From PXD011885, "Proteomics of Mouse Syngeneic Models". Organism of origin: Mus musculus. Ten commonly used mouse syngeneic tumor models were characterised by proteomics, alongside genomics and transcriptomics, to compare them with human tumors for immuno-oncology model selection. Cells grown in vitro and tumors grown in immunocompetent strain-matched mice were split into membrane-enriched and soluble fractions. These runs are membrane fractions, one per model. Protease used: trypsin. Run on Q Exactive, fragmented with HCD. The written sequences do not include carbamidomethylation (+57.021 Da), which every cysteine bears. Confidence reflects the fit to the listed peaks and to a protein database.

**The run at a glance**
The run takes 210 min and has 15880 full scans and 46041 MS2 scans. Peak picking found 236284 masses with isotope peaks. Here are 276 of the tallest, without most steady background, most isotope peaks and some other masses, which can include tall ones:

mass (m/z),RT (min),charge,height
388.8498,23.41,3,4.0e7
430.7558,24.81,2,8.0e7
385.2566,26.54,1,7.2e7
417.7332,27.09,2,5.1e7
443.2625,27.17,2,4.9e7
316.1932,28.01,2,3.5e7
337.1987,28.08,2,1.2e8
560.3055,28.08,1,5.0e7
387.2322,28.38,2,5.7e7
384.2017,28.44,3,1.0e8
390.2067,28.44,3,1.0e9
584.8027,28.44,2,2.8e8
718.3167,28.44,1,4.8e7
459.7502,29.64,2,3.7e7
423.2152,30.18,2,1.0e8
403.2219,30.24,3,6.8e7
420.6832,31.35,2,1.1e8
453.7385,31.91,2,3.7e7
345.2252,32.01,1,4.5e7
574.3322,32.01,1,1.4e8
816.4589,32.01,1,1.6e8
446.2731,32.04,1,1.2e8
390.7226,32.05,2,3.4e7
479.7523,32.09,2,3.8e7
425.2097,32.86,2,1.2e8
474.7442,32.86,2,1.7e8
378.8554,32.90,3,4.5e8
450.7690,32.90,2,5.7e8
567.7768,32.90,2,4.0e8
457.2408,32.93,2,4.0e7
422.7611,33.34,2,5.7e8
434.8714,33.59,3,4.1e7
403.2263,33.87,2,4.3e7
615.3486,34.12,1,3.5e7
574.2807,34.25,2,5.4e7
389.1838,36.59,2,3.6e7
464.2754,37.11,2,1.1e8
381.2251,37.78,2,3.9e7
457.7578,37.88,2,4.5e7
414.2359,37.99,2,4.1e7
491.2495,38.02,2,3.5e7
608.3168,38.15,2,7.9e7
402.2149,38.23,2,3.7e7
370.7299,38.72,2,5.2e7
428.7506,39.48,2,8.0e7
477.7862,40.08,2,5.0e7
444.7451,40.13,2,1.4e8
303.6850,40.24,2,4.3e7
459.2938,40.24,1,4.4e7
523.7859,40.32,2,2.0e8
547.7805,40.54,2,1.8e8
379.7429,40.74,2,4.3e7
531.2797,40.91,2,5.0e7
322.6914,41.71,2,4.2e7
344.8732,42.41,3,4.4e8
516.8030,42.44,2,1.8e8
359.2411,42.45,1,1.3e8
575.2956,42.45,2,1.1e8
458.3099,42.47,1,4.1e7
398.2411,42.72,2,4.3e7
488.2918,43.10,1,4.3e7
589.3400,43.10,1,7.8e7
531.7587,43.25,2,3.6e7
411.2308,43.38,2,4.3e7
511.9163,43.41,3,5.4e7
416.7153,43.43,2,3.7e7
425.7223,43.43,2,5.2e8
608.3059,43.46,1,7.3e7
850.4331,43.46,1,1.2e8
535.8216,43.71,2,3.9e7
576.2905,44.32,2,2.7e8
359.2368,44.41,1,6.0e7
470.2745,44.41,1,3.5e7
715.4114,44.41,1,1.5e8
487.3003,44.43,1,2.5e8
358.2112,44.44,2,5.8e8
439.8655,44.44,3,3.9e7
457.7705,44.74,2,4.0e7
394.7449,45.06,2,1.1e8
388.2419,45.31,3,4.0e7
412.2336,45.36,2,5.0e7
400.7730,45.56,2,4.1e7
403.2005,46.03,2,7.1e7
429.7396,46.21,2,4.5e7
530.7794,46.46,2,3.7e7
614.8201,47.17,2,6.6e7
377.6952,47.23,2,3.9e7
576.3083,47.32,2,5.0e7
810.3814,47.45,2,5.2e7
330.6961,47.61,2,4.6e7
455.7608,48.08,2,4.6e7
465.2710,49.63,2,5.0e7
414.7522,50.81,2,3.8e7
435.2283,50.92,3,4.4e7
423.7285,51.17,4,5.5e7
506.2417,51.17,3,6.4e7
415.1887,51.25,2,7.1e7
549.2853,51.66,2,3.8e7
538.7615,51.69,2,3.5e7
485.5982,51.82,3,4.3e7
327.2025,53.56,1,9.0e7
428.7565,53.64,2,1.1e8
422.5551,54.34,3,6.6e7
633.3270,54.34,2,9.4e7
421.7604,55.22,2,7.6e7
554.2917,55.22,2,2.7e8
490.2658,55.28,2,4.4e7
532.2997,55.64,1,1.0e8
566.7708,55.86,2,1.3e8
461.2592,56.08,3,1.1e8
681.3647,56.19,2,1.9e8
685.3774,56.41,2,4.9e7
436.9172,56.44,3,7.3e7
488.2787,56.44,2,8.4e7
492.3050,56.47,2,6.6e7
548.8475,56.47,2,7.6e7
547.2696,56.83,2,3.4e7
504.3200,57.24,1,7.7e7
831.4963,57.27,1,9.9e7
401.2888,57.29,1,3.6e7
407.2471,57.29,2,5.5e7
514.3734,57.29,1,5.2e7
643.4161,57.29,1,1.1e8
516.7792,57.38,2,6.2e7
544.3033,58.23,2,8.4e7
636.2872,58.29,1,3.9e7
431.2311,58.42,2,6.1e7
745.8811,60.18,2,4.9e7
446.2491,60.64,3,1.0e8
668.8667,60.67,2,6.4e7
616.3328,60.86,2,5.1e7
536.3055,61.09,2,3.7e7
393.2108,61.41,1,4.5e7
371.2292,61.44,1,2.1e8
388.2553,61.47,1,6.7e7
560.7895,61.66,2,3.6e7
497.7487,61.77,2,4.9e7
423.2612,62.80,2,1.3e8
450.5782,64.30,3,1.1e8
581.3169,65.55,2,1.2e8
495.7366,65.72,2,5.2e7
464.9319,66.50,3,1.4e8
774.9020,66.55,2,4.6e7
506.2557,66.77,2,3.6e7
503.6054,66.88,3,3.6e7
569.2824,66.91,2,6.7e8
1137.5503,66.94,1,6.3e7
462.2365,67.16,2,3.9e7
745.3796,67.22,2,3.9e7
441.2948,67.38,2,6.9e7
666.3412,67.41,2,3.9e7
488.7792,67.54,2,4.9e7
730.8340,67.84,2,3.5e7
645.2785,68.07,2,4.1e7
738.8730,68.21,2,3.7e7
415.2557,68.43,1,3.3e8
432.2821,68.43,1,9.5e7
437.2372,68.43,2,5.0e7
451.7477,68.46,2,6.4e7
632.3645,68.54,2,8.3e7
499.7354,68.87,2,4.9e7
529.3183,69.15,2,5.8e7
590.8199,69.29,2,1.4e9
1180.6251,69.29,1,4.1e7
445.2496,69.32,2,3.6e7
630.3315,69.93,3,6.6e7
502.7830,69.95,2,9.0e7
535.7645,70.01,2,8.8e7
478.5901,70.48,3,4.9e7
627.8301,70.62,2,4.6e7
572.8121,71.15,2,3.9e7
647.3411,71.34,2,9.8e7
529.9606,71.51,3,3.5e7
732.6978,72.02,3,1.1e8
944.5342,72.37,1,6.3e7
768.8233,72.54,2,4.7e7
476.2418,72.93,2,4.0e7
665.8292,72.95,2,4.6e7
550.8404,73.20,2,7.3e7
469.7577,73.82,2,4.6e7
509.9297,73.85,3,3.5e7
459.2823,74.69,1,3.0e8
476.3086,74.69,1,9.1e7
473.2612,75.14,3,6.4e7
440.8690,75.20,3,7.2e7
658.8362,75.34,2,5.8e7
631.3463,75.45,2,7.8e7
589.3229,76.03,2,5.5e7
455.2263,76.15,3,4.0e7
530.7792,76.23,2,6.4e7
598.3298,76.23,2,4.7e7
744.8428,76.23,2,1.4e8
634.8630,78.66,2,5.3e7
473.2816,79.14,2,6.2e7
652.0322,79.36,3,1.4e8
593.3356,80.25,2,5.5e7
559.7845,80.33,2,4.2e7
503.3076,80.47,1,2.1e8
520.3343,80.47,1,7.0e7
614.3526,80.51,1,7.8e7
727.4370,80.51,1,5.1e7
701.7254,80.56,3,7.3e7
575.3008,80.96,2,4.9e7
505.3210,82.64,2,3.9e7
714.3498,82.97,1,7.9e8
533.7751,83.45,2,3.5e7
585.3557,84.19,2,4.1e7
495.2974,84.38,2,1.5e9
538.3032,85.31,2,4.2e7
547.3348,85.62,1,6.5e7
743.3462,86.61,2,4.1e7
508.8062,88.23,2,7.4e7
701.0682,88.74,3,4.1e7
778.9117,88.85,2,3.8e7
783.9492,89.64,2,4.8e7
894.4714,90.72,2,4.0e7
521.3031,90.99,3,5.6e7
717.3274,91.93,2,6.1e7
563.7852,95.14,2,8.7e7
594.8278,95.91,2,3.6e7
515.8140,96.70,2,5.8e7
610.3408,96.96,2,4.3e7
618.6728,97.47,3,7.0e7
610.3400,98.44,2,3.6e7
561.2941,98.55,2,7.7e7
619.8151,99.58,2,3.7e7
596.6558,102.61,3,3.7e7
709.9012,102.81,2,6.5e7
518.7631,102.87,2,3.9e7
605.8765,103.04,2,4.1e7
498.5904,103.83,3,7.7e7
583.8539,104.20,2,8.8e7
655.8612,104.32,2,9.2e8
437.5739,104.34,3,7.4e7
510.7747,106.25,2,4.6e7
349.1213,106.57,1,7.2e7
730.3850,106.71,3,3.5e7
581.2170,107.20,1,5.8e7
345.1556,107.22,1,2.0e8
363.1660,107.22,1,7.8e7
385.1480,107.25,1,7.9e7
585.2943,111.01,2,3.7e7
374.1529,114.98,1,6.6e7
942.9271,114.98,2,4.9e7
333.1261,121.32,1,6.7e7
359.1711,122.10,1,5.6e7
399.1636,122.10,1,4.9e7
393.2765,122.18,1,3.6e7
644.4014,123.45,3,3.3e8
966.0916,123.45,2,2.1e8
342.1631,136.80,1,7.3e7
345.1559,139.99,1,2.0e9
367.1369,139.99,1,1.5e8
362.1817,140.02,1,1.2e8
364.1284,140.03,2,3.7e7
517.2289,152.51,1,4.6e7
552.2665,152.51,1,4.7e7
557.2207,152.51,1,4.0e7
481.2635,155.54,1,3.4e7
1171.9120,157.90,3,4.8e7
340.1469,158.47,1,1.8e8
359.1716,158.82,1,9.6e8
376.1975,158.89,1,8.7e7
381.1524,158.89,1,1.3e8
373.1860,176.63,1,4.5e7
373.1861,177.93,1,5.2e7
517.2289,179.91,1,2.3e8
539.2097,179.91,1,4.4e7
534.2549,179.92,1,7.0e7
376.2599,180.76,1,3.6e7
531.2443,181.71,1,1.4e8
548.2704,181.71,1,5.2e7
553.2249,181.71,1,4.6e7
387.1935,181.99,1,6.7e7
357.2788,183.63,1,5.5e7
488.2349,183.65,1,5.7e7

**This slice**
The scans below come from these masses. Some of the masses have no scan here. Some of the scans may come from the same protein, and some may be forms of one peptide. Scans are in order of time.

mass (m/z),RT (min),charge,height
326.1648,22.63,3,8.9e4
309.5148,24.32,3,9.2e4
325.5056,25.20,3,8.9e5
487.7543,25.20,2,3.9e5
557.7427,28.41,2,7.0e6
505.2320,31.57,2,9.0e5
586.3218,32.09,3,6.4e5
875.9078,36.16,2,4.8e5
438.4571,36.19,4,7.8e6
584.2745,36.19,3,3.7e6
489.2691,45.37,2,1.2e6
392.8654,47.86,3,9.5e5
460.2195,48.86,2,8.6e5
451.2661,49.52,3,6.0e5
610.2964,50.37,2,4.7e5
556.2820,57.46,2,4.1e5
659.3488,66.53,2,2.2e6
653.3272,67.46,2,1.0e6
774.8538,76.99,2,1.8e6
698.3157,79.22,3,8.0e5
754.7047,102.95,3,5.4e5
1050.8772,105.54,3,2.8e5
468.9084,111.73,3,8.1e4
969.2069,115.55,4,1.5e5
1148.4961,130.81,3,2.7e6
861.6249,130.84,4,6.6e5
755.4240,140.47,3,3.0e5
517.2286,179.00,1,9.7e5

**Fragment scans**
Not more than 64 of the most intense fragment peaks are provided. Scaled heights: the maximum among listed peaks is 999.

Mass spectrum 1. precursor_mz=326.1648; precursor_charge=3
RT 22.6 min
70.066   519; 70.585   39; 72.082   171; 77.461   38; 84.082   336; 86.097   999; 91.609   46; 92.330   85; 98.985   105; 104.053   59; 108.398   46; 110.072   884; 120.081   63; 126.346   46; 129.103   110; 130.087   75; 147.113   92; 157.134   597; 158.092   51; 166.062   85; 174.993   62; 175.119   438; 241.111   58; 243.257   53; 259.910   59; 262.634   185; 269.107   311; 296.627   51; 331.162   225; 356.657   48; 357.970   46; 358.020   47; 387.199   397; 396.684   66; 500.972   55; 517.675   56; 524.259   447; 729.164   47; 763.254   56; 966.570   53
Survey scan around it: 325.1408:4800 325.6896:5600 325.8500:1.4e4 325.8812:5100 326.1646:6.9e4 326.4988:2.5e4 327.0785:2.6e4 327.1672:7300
Suggested sequence: ALMHHPDR 99%
Matched peaks: {"y1": 175.119, "y3": 387.199, "y4": 524.259, "y4++": 262.634, "y5++": 331.162, "y6++": 396.684, "y1-NH3": 158.092, "a2": 157.134, "int. MH-CO": 241.111, "int. MH": 269.107, "P immonium": 70.066, "L/I immonium": 86.097, "M immonium": 104.053, "H immonium": 110.072}

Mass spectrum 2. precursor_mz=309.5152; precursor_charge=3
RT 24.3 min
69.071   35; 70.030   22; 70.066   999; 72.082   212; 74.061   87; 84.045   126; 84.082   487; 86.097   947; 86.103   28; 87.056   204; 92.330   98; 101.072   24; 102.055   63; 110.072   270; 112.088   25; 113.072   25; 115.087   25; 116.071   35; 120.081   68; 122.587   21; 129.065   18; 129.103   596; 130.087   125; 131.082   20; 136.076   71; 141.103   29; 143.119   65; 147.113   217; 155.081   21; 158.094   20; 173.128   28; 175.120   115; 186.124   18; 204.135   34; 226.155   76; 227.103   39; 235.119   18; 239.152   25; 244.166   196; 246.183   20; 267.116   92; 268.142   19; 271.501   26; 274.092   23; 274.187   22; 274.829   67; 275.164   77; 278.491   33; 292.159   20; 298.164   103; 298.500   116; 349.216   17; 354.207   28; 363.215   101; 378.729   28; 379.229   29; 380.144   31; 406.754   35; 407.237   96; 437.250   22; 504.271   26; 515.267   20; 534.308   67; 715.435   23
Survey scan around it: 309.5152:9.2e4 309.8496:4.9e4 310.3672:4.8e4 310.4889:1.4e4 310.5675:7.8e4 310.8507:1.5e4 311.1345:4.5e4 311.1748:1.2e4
Suggested sequence: NPETLKPK 70%
Matched peaks: {"y1": 147.113, "y1++": 74.061, "y2": 244.166, "y2++": 122.587, "y6": 715.435, "y6+++": 239.152, "y7++": 406.754, "y7+++": 271.501, "y1-H2O": 129.103, "y1-NH3": 130.087, "y2-H2O": 226.155, "y6-H2O++": 349.216, "a1": 87.056, "int. PE": 227.103, "P immonium": 70.066, "E-H2O immonium": 84.045, "K-NH3 immonium": 84.082, "L/I immonium": 86.097, "E immonium": 102.055}

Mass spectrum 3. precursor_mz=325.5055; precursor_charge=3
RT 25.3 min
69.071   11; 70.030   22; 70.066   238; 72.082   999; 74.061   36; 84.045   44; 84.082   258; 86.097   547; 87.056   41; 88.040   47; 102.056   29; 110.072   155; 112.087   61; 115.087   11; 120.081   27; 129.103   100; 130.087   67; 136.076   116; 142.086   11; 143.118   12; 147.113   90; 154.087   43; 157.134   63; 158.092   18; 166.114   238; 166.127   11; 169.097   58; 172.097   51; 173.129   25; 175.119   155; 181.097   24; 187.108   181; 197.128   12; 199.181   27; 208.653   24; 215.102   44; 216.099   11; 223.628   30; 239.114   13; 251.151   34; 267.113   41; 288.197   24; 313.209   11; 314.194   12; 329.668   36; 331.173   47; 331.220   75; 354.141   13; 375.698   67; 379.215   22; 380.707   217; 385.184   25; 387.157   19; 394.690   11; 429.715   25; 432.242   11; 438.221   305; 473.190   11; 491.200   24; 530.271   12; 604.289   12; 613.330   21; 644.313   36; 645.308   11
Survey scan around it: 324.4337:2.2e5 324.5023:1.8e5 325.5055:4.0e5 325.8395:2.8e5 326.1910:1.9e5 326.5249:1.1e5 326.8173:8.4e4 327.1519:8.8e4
Suggested sequence: VDVNTDRR 99%
Matched peaks: {"y1": 175.119, "y2": 331.220, "y2++": 166.114, "y3++": 223.628, "y5++": 331.173, "y6++": 380.707, "y7++": 438.221, "b2": 215.102, "y1-NH3": 158.092, "y2-H2O": 313.209, "y2-NH3": 314.194, "y4-NH3": 530.271, "y5-NH3": 644.313, "a2": 187.108, "int. NT": 216.099, "V immonium": 72.082, "T immonium": 74.061, "N immonium": 87.056, "D immonium": 88.040, "R-NH3 immonium": 112.087}

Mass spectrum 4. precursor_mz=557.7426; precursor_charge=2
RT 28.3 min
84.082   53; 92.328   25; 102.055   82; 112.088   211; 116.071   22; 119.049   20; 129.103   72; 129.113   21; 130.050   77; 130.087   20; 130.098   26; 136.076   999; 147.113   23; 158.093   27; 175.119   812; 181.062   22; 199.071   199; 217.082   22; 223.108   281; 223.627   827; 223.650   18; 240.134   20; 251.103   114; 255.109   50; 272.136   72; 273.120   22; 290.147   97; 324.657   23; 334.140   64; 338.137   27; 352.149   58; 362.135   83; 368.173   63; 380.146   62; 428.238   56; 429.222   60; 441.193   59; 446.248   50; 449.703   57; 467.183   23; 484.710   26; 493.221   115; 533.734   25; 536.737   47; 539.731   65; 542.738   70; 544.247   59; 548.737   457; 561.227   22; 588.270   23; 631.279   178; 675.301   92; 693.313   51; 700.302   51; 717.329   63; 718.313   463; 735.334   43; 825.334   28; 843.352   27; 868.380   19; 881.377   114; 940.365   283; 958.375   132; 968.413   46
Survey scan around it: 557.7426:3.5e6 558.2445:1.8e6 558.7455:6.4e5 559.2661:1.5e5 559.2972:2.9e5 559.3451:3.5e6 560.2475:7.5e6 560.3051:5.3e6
Suggested sequence: [Acetyl]-SSYSSDRDR 99%
Matched peaks: {"y1": 175.119, "y2": 290.147, "y3": 446.248, "y5++": 324.657, "y6": 735.334, "y6++": 368.173, "y7++": 449.703, "y8++": 493.221, "b1": 130.050, "b2": 217.082, "b3": 380.146, "b4": 467.183, "b7": 825.334, "b8": 940.365, "y1-NH3": 158.093, "y2-H2O": 272.136, "y2-NH3": 273.120, "y3-H2O": 428.238, "y3-NH3": 429.222, "y4-NH3": 544.247, "y5-NH3": 631.279, "y6-H2O": 717.329, "y6-NH3": 718.313, "y7-NH3": 881.377, "y7-NH3++": 441.193, "y8-NH3": 968.413, "y8-NH3++": 484.710, "b2-H2O": 199.071, "b3-H2O": 362.135, "a1": 102.055, "a3": 352.149, "parent-H2O++": 548.737, "int. SY-CO": 223.108, "int. SY": 251.103, "int. SYS": 338.137, "R-NH3 immonium": 112.088, "R immonium": 129.113, "Y immonium": 136.076}

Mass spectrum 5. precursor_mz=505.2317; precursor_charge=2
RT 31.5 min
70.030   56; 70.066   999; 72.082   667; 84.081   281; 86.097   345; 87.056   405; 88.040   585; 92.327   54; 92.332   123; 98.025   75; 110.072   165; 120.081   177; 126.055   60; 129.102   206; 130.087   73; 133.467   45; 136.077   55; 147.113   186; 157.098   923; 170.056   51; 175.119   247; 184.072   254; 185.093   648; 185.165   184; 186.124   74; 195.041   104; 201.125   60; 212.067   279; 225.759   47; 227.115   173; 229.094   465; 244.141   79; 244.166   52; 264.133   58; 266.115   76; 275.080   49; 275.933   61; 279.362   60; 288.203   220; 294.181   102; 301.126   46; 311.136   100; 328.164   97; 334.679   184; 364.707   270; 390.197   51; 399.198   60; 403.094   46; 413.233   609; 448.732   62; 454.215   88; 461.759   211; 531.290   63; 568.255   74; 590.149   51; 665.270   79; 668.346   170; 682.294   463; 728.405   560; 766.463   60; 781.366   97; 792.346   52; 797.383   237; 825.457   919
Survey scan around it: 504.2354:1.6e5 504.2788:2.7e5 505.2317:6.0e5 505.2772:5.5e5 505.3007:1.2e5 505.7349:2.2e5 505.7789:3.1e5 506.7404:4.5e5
Suggested sequence: NNVNNCFK 99%
Matched peaks: {"y1": 147.113, "y2": 294.181, "y3": 454.215, "y4": 568.255, "y5": 682.294, "y6": 781.366, "b2": 229.094, "b3": 328.164, "y1-H2O": 129.102, "y1-NH3": 130.087, "y5-NH3": 665.270, "b2-NH3": 212.067, "b3-NH3": 311.136, "a1": 87.056, "V immonium": 72.082, "K-NH3 immonium": 84.081, "F immonium": 120.081}

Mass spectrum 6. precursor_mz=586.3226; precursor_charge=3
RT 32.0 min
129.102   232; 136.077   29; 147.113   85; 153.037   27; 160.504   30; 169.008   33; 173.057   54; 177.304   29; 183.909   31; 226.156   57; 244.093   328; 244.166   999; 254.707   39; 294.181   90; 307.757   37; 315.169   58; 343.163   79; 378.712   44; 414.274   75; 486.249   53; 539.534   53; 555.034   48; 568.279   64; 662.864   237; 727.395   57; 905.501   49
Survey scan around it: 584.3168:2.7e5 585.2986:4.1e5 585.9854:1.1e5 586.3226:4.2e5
Suggested sequence: KKDPIEMFHSGQLVK 40%; else KPDGKMRGFAFVQFK at M+1 20%
The evidence is split between these peptides.
Matched peaks, taking the likeliest candidate: {"y1": 147.113, "y4++": 244.166, "b2++": 129.102, "b8-H2O++": 486.249}

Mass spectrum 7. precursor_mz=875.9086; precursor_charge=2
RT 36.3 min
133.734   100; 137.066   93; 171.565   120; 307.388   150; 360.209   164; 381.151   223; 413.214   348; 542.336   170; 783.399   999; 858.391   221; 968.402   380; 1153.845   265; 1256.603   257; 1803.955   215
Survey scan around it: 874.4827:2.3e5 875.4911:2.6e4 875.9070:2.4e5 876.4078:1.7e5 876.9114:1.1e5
Suggested sequence: DQHNGSLTDPSSVHEK 90%
Matched peaks: {"y3": 413.214, "y7": 783.399, "y12": 1256.603, "b3": 381.151, "b9": 968.402}

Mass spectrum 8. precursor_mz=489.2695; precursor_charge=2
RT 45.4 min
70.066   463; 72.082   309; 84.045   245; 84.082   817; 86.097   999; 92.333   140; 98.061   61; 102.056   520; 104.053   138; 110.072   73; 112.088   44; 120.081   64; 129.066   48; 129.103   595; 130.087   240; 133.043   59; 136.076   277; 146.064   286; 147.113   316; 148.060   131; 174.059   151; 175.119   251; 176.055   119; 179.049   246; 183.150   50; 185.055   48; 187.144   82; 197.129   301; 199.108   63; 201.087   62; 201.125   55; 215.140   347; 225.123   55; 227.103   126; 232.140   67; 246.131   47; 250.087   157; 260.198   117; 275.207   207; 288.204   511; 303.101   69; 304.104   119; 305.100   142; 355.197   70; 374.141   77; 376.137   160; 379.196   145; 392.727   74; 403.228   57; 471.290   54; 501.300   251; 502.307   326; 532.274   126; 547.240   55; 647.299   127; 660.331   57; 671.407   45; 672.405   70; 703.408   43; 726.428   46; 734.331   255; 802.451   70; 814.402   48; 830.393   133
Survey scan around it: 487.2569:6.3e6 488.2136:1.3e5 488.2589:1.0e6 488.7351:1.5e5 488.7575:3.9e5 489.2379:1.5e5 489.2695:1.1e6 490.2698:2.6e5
Suggested sequence: none found

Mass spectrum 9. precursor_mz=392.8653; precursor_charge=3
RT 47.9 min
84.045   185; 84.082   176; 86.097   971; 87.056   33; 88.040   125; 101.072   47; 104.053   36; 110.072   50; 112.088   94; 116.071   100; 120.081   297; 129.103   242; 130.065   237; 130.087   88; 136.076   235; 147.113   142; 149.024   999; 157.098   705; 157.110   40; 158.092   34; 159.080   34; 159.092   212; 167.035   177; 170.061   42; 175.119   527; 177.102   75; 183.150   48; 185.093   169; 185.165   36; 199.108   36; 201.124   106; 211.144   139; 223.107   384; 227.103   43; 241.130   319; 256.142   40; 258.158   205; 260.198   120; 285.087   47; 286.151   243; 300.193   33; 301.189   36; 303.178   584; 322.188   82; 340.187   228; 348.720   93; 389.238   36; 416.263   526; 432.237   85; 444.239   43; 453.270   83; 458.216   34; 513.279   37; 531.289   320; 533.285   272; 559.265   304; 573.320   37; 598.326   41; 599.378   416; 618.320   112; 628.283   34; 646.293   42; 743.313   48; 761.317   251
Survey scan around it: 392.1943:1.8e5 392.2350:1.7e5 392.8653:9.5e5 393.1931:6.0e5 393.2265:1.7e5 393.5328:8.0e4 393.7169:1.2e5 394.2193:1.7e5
Suggested sequence: TRWDSDLQR 99%
Matched peaks: {"y1": 175.119, "y2": 303.178, "y3": 416.263, "y4": 531.289, "y5": 618.320, "b2": 258.158, "b3": 444.239, "b4": 559.265, "b5": 646.293, "b6": 761.317, "y1-H2O": 157.110, "y1-NH3": 158.092, "y2-NH3": 286.151, "y4-H2O": 513.279, "b2-NH3": 241.130, "b5-H2O": 628.283, "b6-H2O": 743.313, "int. RWD": 458.216, "Q-NH3 immonium": 84.045, "L/I immonium": 86.097, "D immonium": 88.040, "Q immonium": 101.072, "R-NH3 immonium": 112.088, "W immonium": 159.092}

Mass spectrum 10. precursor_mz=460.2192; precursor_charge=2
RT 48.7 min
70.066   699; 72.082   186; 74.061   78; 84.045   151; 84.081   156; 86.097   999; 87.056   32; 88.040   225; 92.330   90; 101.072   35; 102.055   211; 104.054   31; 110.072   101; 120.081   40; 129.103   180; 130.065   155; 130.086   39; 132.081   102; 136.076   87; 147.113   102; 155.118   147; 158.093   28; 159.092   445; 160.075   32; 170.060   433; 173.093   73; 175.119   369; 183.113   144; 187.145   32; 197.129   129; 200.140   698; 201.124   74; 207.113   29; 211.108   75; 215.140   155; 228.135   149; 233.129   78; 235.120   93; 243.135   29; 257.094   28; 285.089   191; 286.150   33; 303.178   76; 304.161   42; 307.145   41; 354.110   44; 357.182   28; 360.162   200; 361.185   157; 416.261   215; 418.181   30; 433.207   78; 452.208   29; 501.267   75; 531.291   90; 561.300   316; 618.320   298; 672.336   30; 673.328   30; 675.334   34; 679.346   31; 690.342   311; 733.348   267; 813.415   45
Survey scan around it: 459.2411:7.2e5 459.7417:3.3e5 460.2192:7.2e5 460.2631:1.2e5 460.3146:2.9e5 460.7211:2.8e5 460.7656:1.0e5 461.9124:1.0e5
Relative to scan 9, the neutral mass is about 257.15 Da lighter. The peaks in common include scan 9's y1, y2, y3, y4 and y5.
Suggested sequence: WDSDLQR 99%
Matched peaks: {"y1": 175.119, "y2": 303.178, "y3": 416.261, "y4": 531.291, "y5": 618.320, "y6": 733.348, "y1-NH3": 158.093, "y2-NH3": 286.150, "Q-NH3 immonium": 84.045, "L/I immonium": 86.097, "D immonium": 88.040, "Q immonium": 101.072, "W immonium": 159.092}

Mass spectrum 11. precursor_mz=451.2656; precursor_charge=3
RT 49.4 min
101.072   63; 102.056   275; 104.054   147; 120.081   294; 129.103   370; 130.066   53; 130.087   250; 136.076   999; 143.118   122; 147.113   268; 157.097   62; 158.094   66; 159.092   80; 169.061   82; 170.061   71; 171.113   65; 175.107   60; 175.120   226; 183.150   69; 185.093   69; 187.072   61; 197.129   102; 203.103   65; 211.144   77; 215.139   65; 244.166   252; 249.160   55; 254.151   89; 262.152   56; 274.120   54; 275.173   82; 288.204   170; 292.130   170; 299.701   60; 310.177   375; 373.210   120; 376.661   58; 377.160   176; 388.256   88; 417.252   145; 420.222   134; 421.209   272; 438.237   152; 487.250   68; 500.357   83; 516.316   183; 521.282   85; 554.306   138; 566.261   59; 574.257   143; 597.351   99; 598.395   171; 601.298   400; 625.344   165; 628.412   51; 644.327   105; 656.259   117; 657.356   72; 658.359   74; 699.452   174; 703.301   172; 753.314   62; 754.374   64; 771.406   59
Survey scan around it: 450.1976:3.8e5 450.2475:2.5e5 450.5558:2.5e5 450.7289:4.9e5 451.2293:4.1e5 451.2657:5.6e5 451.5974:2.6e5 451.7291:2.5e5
Suggested sequence: ASRPAAAEPLLGAK 99%
Matched peaks: {"y1": 147.113, "y3": 275.173, "y4": 388.256, "y6": 598.395, "y6++": 299.701, "y12++": 597.351, "b3++": 158.094, "b6": 554.306, "b7": 625.344, "y1-H2O": 129.103, "y1-NH3": 130.087, "E immonium": 102.056}

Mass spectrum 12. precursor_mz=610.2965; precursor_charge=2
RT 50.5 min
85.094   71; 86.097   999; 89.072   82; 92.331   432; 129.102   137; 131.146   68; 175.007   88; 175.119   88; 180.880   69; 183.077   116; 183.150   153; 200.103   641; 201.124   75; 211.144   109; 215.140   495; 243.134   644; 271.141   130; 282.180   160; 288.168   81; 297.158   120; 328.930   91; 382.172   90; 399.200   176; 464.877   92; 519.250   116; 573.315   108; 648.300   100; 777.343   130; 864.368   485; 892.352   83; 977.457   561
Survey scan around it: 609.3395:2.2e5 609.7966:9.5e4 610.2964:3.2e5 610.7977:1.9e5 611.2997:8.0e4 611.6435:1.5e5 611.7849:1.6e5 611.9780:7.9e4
Suggested sequence: IELSEEGTEGR 99%
Matched peaks: {"y1": 175.119, "y5": 519.250, "y6": 648.300, "y7": 777.343, "y8": 864.368, "y9": 977.457, "b2": 243.134, "a2": 215.140, "int. LS": 201.124, "L/I immonium": 86.097}

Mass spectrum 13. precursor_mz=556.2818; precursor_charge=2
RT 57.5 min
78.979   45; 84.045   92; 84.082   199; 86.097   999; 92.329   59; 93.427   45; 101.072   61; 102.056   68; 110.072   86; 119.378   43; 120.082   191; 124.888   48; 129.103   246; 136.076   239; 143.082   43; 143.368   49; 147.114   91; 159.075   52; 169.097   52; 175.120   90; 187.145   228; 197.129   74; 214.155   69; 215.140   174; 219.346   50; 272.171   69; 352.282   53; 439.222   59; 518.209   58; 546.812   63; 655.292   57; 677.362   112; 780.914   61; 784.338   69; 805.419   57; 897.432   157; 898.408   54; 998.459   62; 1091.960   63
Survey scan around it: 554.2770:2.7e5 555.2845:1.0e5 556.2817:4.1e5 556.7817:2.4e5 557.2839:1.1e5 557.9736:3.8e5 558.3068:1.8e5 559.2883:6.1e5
Suggested sequence: ITLESEYEK 99%
Matched peaks: {"y1": 147.114, "y3": 439.222, "y5": 655.292, "y6": 784.338, "y7": 897.432, "y8": 998.459, "b2": 215.140, "y1-H2O": 129.103, "b2-H2O": 197.129, "a2": 187.145, "E-H2O immonium": 84.045, "K-NH3 immonium": 84.082, "L/I immonium": 86.097, "E immonium": 102.056, "Y immonium": 136.076}

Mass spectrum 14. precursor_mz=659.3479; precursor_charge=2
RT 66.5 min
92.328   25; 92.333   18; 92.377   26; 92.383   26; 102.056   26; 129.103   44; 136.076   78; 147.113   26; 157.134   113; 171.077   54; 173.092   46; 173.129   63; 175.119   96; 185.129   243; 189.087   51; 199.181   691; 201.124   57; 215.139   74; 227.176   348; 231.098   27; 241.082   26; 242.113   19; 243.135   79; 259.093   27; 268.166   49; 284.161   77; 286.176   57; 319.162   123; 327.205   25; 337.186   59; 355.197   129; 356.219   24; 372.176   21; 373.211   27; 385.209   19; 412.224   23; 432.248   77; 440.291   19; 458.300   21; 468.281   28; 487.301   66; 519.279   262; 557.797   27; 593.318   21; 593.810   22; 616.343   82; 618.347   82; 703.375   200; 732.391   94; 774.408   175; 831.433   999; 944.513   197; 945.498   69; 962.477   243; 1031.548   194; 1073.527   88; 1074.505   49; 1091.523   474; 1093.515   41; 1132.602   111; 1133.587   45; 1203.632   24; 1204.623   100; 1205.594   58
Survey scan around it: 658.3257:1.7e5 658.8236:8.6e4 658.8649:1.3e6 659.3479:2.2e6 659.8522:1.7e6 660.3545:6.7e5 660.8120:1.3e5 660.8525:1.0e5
Suggested sequence: ILEETNVSLGDK 90%
Matched peaks: {"y1": 147.113, "y3": 319.162, "y4": 432.248, "y5": 519.279, "y6": 618.347, "y7": 732.391, "y9": 962.477, "y10": 1091.523, "b2": 227.176, "b3": 356.219, "y1-H2O": 129.103, "y10-NH3": 1074.505, "a2": 199.181, "int. LEE": 372.176, "E immonium": 102.056}

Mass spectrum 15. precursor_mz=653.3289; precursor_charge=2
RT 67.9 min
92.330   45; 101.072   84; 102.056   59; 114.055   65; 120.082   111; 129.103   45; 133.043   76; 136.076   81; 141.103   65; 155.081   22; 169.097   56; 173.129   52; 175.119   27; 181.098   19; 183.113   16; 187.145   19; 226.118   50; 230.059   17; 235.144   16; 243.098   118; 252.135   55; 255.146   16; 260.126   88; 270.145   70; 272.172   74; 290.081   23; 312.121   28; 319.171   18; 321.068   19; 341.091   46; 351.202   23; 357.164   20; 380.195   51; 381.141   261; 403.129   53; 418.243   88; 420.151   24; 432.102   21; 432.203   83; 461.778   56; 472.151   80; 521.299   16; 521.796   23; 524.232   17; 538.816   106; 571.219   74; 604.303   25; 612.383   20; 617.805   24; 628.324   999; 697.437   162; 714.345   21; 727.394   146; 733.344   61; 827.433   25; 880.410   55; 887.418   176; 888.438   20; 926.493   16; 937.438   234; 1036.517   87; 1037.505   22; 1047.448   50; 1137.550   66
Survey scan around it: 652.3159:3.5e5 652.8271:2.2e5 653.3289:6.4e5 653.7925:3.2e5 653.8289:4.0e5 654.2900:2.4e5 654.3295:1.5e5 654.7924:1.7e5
Suggested sequence: APTVGFEADVGSR 99%
Matched peaks: {"y1": 175.119, "y3": 319.171, "y4": 418.243, "y6": 604.303, "y7": 733.344, "y8": 880.410, "y9": 937.438, "y10": 1036.517, "y11": 1137.550, "y12++": 617.805, "b2": 169.097, "b3": 270.145, "y8-NH3++": 432.203, "b3-H2O": 252.135, "b4-H2O": 351.202, "a2": 141.103, "E immonium": 102.056, "F immonium": 120.082}

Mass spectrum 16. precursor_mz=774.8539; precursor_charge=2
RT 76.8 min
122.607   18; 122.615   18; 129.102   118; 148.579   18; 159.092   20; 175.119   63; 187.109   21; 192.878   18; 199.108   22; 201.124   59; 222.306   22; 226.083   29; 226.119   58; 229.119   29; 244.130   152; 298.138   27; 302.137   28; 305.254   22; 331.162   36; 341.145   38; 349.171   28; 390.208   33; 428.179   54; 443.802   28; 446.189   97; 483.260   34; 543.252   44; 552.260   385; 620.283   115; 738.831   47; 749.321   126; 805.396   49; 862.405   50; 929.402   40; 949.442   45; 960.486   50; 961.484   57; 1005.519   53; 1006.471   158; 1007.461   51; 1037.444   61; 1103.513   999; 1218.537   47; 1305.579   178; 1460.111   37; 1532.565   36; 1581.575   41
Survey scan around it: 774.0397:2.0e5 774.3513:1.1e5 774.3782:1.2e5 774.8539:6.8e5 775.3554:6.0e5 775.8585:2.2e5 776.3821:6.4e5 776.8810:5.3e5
Suggested sequence: SGVSDPGSLESGWDR 99%
Matched peaks: {"y1": 175.119, "y5": 620.283, "y6": 749.321, "y7": 862.405, "y8": 949.442, "y9": 1006.471, "y10": 1103.513, "y10++": 552.260, "y11": 1218.537, "y12": 1305.579, "b3": 244.130, "b4": 331.162, "b5": 446.189, "b6": 543.252, "b3-H2O": 226.119, "b5-H2O": 428.179, "int. VS": 187.109, "int. SL": 201.124, "int. VSD": 302.137, "W immonium": 159.092}

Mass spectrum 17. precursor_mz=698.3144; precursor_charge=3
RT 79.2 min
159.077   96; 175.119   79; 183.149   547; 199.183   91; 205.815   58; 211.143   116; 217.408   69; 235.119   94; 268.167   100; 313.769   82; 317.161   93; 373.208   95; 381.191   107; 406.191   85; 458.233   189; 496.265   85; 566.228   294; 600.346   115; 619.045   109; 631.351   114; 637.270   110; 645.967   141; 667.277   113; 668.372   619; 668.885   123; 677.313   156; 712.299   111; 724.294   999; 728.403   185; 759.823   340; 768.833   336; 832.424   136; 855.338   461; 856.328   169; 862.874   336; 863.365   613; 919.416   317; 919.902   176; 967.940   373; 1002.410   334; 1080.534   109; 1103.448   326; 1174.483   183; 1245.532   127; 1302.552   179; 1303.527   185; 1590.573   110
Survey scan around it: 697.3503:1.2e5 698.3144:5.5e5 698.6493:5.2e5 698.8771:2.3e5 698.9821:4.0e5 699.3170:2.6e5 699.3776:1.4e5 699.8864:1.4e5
Suggested sequence: ASPLGMPHGAATFMGTCSGDK 99%
Matched peaks: {"y4": 406.191, "y5": 566.228, "y6": 667.277, "y7": 724.294, "y8": 855.338, "y9": 1002.410, "y10": 1103.448, "y11": 1174.483, "y12": 1245.532, "y13": 1302.552, "y15++": 768.833, "y17++": 862.874, "y18++": 919.416, "y19++": 967.940, "b2": 159.077, "y15-H2O++": 759.823, "int. PL-CO": 183.149, "int. PL": 211.143, "int. PH": 235.119, "int. PLG": 268.167, "int. PLGMP": 496.265}

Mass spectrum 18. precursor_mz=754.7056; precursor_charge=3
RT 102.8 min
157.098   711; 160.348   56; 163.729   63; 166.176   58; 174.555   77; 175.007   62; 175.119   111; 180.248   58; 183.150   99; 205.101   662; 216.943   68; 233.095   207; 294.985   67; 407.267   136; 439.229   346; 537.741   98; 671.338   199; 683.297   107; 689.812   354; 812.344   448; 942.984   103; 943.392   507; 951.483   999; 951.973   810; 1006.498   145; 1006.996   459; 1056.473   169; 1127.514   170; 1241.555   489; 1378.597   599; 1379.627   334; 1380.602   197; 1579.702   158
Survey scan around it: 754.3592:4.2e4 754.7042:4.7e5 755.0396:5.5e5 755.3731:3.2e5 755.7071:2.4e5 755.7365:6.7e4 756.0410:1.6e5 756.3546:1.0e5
Suggested sequence: TMQPLLTVHNALMEEDTYR 99%
Matched peaks: {"y1": 175.119, "y3": 439.229, "y5": 683.297, "y6": 812.344, "y7": 943.392, "y8": 1056.473, "y9": 1127.514, "y10": 1241.555, "y11": 1378.597, "y11++": 689.812, "y16++": 951.483, "b2": 233.095, "y17-H2O++": 1006.498, "y17-NH3++": 1006.996, "a2": 205.101}

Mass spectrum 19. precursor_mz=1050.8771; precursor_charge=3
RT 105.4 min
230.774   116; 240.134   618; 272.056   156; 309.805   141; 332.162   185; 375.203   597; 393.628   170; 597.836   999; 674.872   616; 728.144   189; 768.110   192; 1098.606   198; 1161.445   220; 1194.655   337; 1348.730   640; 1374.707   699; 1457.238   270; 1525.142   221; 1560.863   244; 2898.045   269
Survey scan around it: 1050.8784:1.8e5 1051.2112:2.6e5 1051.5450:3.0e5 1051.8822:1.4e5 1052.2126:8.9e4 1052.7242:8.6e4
Suggested sequence: APAYPLELQGHSEPTPNPGPPVWTGLTPAR 60%
Matched peaks: {"y11": 1194.655, "y11++": 597.836, "y13": 1348.730, "y13++": 674.872, "y26++": 1374.707, "b3": 240.134, "int. PAY": 332.162}

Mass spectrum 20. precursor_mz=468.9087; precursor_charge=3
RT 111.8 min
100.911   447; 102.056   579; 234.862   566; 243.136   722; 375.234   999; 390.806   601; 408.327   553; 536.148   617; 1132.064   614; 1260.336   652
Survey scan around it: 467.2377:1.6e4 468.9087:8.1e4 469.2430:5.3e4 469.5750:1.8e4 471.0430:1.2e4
Suggested sequence: ELEGLLEDMSIR 60%
Matched peaks: {"y3": 375.234, "b2": 243.136, "a1": 102.056}

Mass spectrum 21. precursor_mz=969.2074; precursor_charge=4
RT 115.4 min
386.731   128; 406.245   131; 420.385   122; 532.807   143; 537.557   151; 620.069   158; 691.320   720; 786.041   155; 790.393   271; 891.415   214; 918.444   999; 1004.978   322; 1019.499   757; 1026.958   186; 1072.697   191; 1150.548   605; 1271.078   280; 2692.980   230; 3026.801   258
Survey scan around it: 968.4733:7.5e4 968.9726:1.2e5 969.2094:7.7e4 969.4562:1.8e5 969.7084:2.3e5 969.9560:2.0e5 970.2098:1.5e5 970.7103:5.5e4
Suggested sequence: TMIGEPMNFVHLTHIGSGEMGAGDGLAMTGAVQEQMR 60%
Matched peaks: {"y5": 691.320, "y6": 790.393, "y8": 918.444, "y9": 1019.499, "y10": 1150.548}

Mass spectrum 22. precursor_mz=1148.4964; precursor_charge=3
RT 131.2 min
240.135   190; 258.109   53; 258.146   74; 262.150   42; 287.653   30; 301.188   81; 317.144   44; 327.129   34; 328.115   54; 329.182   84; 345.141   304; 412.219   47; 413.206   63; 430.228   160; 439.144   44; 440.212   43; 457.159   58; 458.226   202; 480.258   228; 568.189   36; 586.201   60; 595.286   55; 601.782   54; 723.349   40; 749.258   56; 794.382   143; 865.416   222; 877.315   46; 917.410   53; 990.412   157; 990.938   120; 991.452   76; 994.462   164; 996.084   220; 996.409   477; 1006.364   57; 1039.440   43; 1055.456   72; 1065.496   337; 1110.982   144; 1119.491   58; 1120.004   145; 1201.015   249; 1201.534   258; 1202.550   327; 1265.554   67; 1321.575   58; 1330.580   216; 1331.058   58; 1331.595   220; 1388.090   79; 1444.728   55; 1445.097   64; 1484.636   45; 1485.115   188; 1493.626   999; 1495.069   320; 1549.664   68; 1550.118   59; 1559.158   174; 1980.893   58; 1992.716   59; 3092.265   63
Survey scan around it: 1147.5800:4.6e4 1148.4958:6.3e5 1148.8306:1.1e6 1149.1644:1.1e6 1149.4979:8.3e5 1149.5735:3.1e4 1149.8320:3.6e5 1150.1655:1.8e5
Suggested sequence: LSGAEPDDEEYQEFEEMLEHAEAAQDFASR 99%
Matched peaks: {"y2": 262.150, "y4": 480.258, "y5": 595.286, "y6": 723.349, "y7": 794.382, "y8": 865.416, "y9": 994.462, "y10": 1065.496, "y11": 1202.550, "y11++": 601.782, "y12": 1331.595, "y16++": 917.410, "y17": 1980.893, "y17++": 990.938, "y18++": 1055.456, "y19++": 1119.491, "y20++": 1201.015, "y21++": 1265.554, "y24++": 1445.097, "y25++": 1493.626, "b3": 258.146, "b4": 329.182, "b5": 458.226, "y19-NH3++": 1110.982, "y22-NH3++": 1321.575, "y25-H2O++": 1484.636, "y25-NH3++": 1485.115, "b3-H2O": 240.135, "b5-H2O": 440.212, "a4": 301.188, "a5": 430.228, "int. QE": 258.109, "int. PDD": 328.115, "int. SGAE": 345.141, "int. EPDD": 457.159, "int. PDDEE": 586.201}

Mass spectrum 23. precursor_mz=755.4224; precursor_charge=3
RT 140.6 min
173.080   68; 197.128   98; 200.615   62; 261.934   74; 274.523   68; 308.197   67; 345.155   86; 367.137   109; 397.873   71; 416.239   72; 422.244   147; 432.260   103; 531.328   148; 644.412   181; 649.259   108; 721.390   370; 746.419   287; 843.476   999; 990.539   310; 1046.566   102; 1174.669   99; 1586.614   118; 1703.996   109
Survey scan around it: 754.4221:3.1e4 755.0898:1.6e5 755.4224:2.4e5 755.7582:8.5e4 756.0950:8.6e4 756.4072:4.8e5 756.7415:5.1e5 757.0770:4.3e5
Suggested sequence: GSPPSSGPVVPVLVFPPDLVFR at M+1 60%
Matched peaks: {"y6": 746.419, "y7": 843.476, "y7++": 422.244, "y8": 990.539, "b13": 1174.669, "int. PV": 197.128}

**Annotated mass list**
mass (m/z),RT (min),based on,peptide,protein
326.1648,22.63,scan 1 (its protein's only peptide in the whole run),ALMHHPDR,Dnajc7 (rests on one peptide)
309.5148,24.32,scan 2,NPETLKPK (uncertain),"S2bpcox16, if the peptide is right"
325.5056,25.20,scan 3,VDVNTDRR,Sdf4
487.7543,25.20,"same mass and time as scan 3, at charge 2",VDVNTDRR,Sdf4
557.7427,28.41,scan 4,[Acetyl]-SSYSSDRDR,Ddx5
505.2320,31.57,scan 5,NNVNNCFK,St3gal6
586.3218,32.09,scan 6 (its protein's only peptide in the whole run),KKDPIEMFHSGQLVK (only a guess),"Dus4l, if the peptide is right (rests on one peptide)"
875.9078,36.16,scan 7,DQHNGSLTDPSSVHEK,Vmp1
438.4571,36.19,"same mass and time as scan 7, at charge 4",DQHNGSLTDPSSVHEK,Vmp1
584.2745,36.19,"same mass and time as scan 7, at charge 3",DQHNGSLTDPSSVHEK,Vmp1
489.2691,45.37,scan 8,unlabelled,-
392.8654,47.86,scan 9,TRWDSDLQR,Pigt
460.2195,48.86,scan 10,WDSDLQR,Pigt
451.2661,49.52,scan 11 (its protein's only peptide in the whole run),ASRPAAAEPLLGAK,Sft2d3 (rests on one peptide)
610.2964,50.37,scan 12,IELSEEGTEGR,Mospd3
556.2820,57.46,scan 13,ITLESEYEK,S2bpcox16
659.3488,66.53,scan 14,ILEETNVSLGDK,Mia3
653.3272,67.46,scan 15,APTVGFEADVGSR,St3gal1
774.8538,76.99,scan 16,SGVSDPGSLESGWDR,Timmdc1
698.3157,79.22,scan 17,ASPLGMPHGAATFMGTCSGDK,Itpr3
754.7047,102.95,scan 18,TMQPLLTVHNALMEEDTYR,St3gal1
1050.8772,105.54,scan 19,APAYPLELQGHSEPTPNPGPPVWTGLTPAR (uncertain),"Mospd3, if the peptide is right"
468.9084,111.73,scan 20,ELEGLLEDMSIR (uncertain),"Mia3, if the peptide is right"
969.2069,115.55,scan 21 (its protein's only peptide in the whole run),TMIGEPMNFVHLTHIGSGEMGAGDGLAMTGAVQEQMR (uncertain),"Cdc42se1, if the peptide is right (rests on one peptide)"
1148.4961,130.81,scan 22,LSGAEPDDEEYQEFEEMLEHAEAAQDFASR,Vmp1
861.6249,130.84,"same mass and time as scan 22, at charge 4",LSGAEPDDEEYQEFEEMLEHAEAAQDFASR,Vmp1
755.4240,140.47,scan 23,GSPPSSGPVVPVLVFPPDLVFR at M+1 (uncertain),"Mospd3, if the peptide is right"
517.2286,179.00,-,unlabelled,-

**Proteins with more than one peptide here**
- Scans 7 and 22: 2 peptides of Vacuole membrane protein 1 (Vmp1, Q99KU0). These scans cover residues 18-33 and 214-243 of its 406 residues.
- Scans 9 and 10: 2 peptides of GPI-anchor transamidase component PIGT (Pigt, Q8BXQ2). These scans cover residues 56-64 of its 582 residues.
- Scans 15 and 18: 2 peptides of CMP-N-acetylneuraminate-beta-galactosamide-alpha-2,3-sialyltransferase 1 (St3gal1, P54751). These scans cover residues 78-96 and 169-181 of its 337 residues.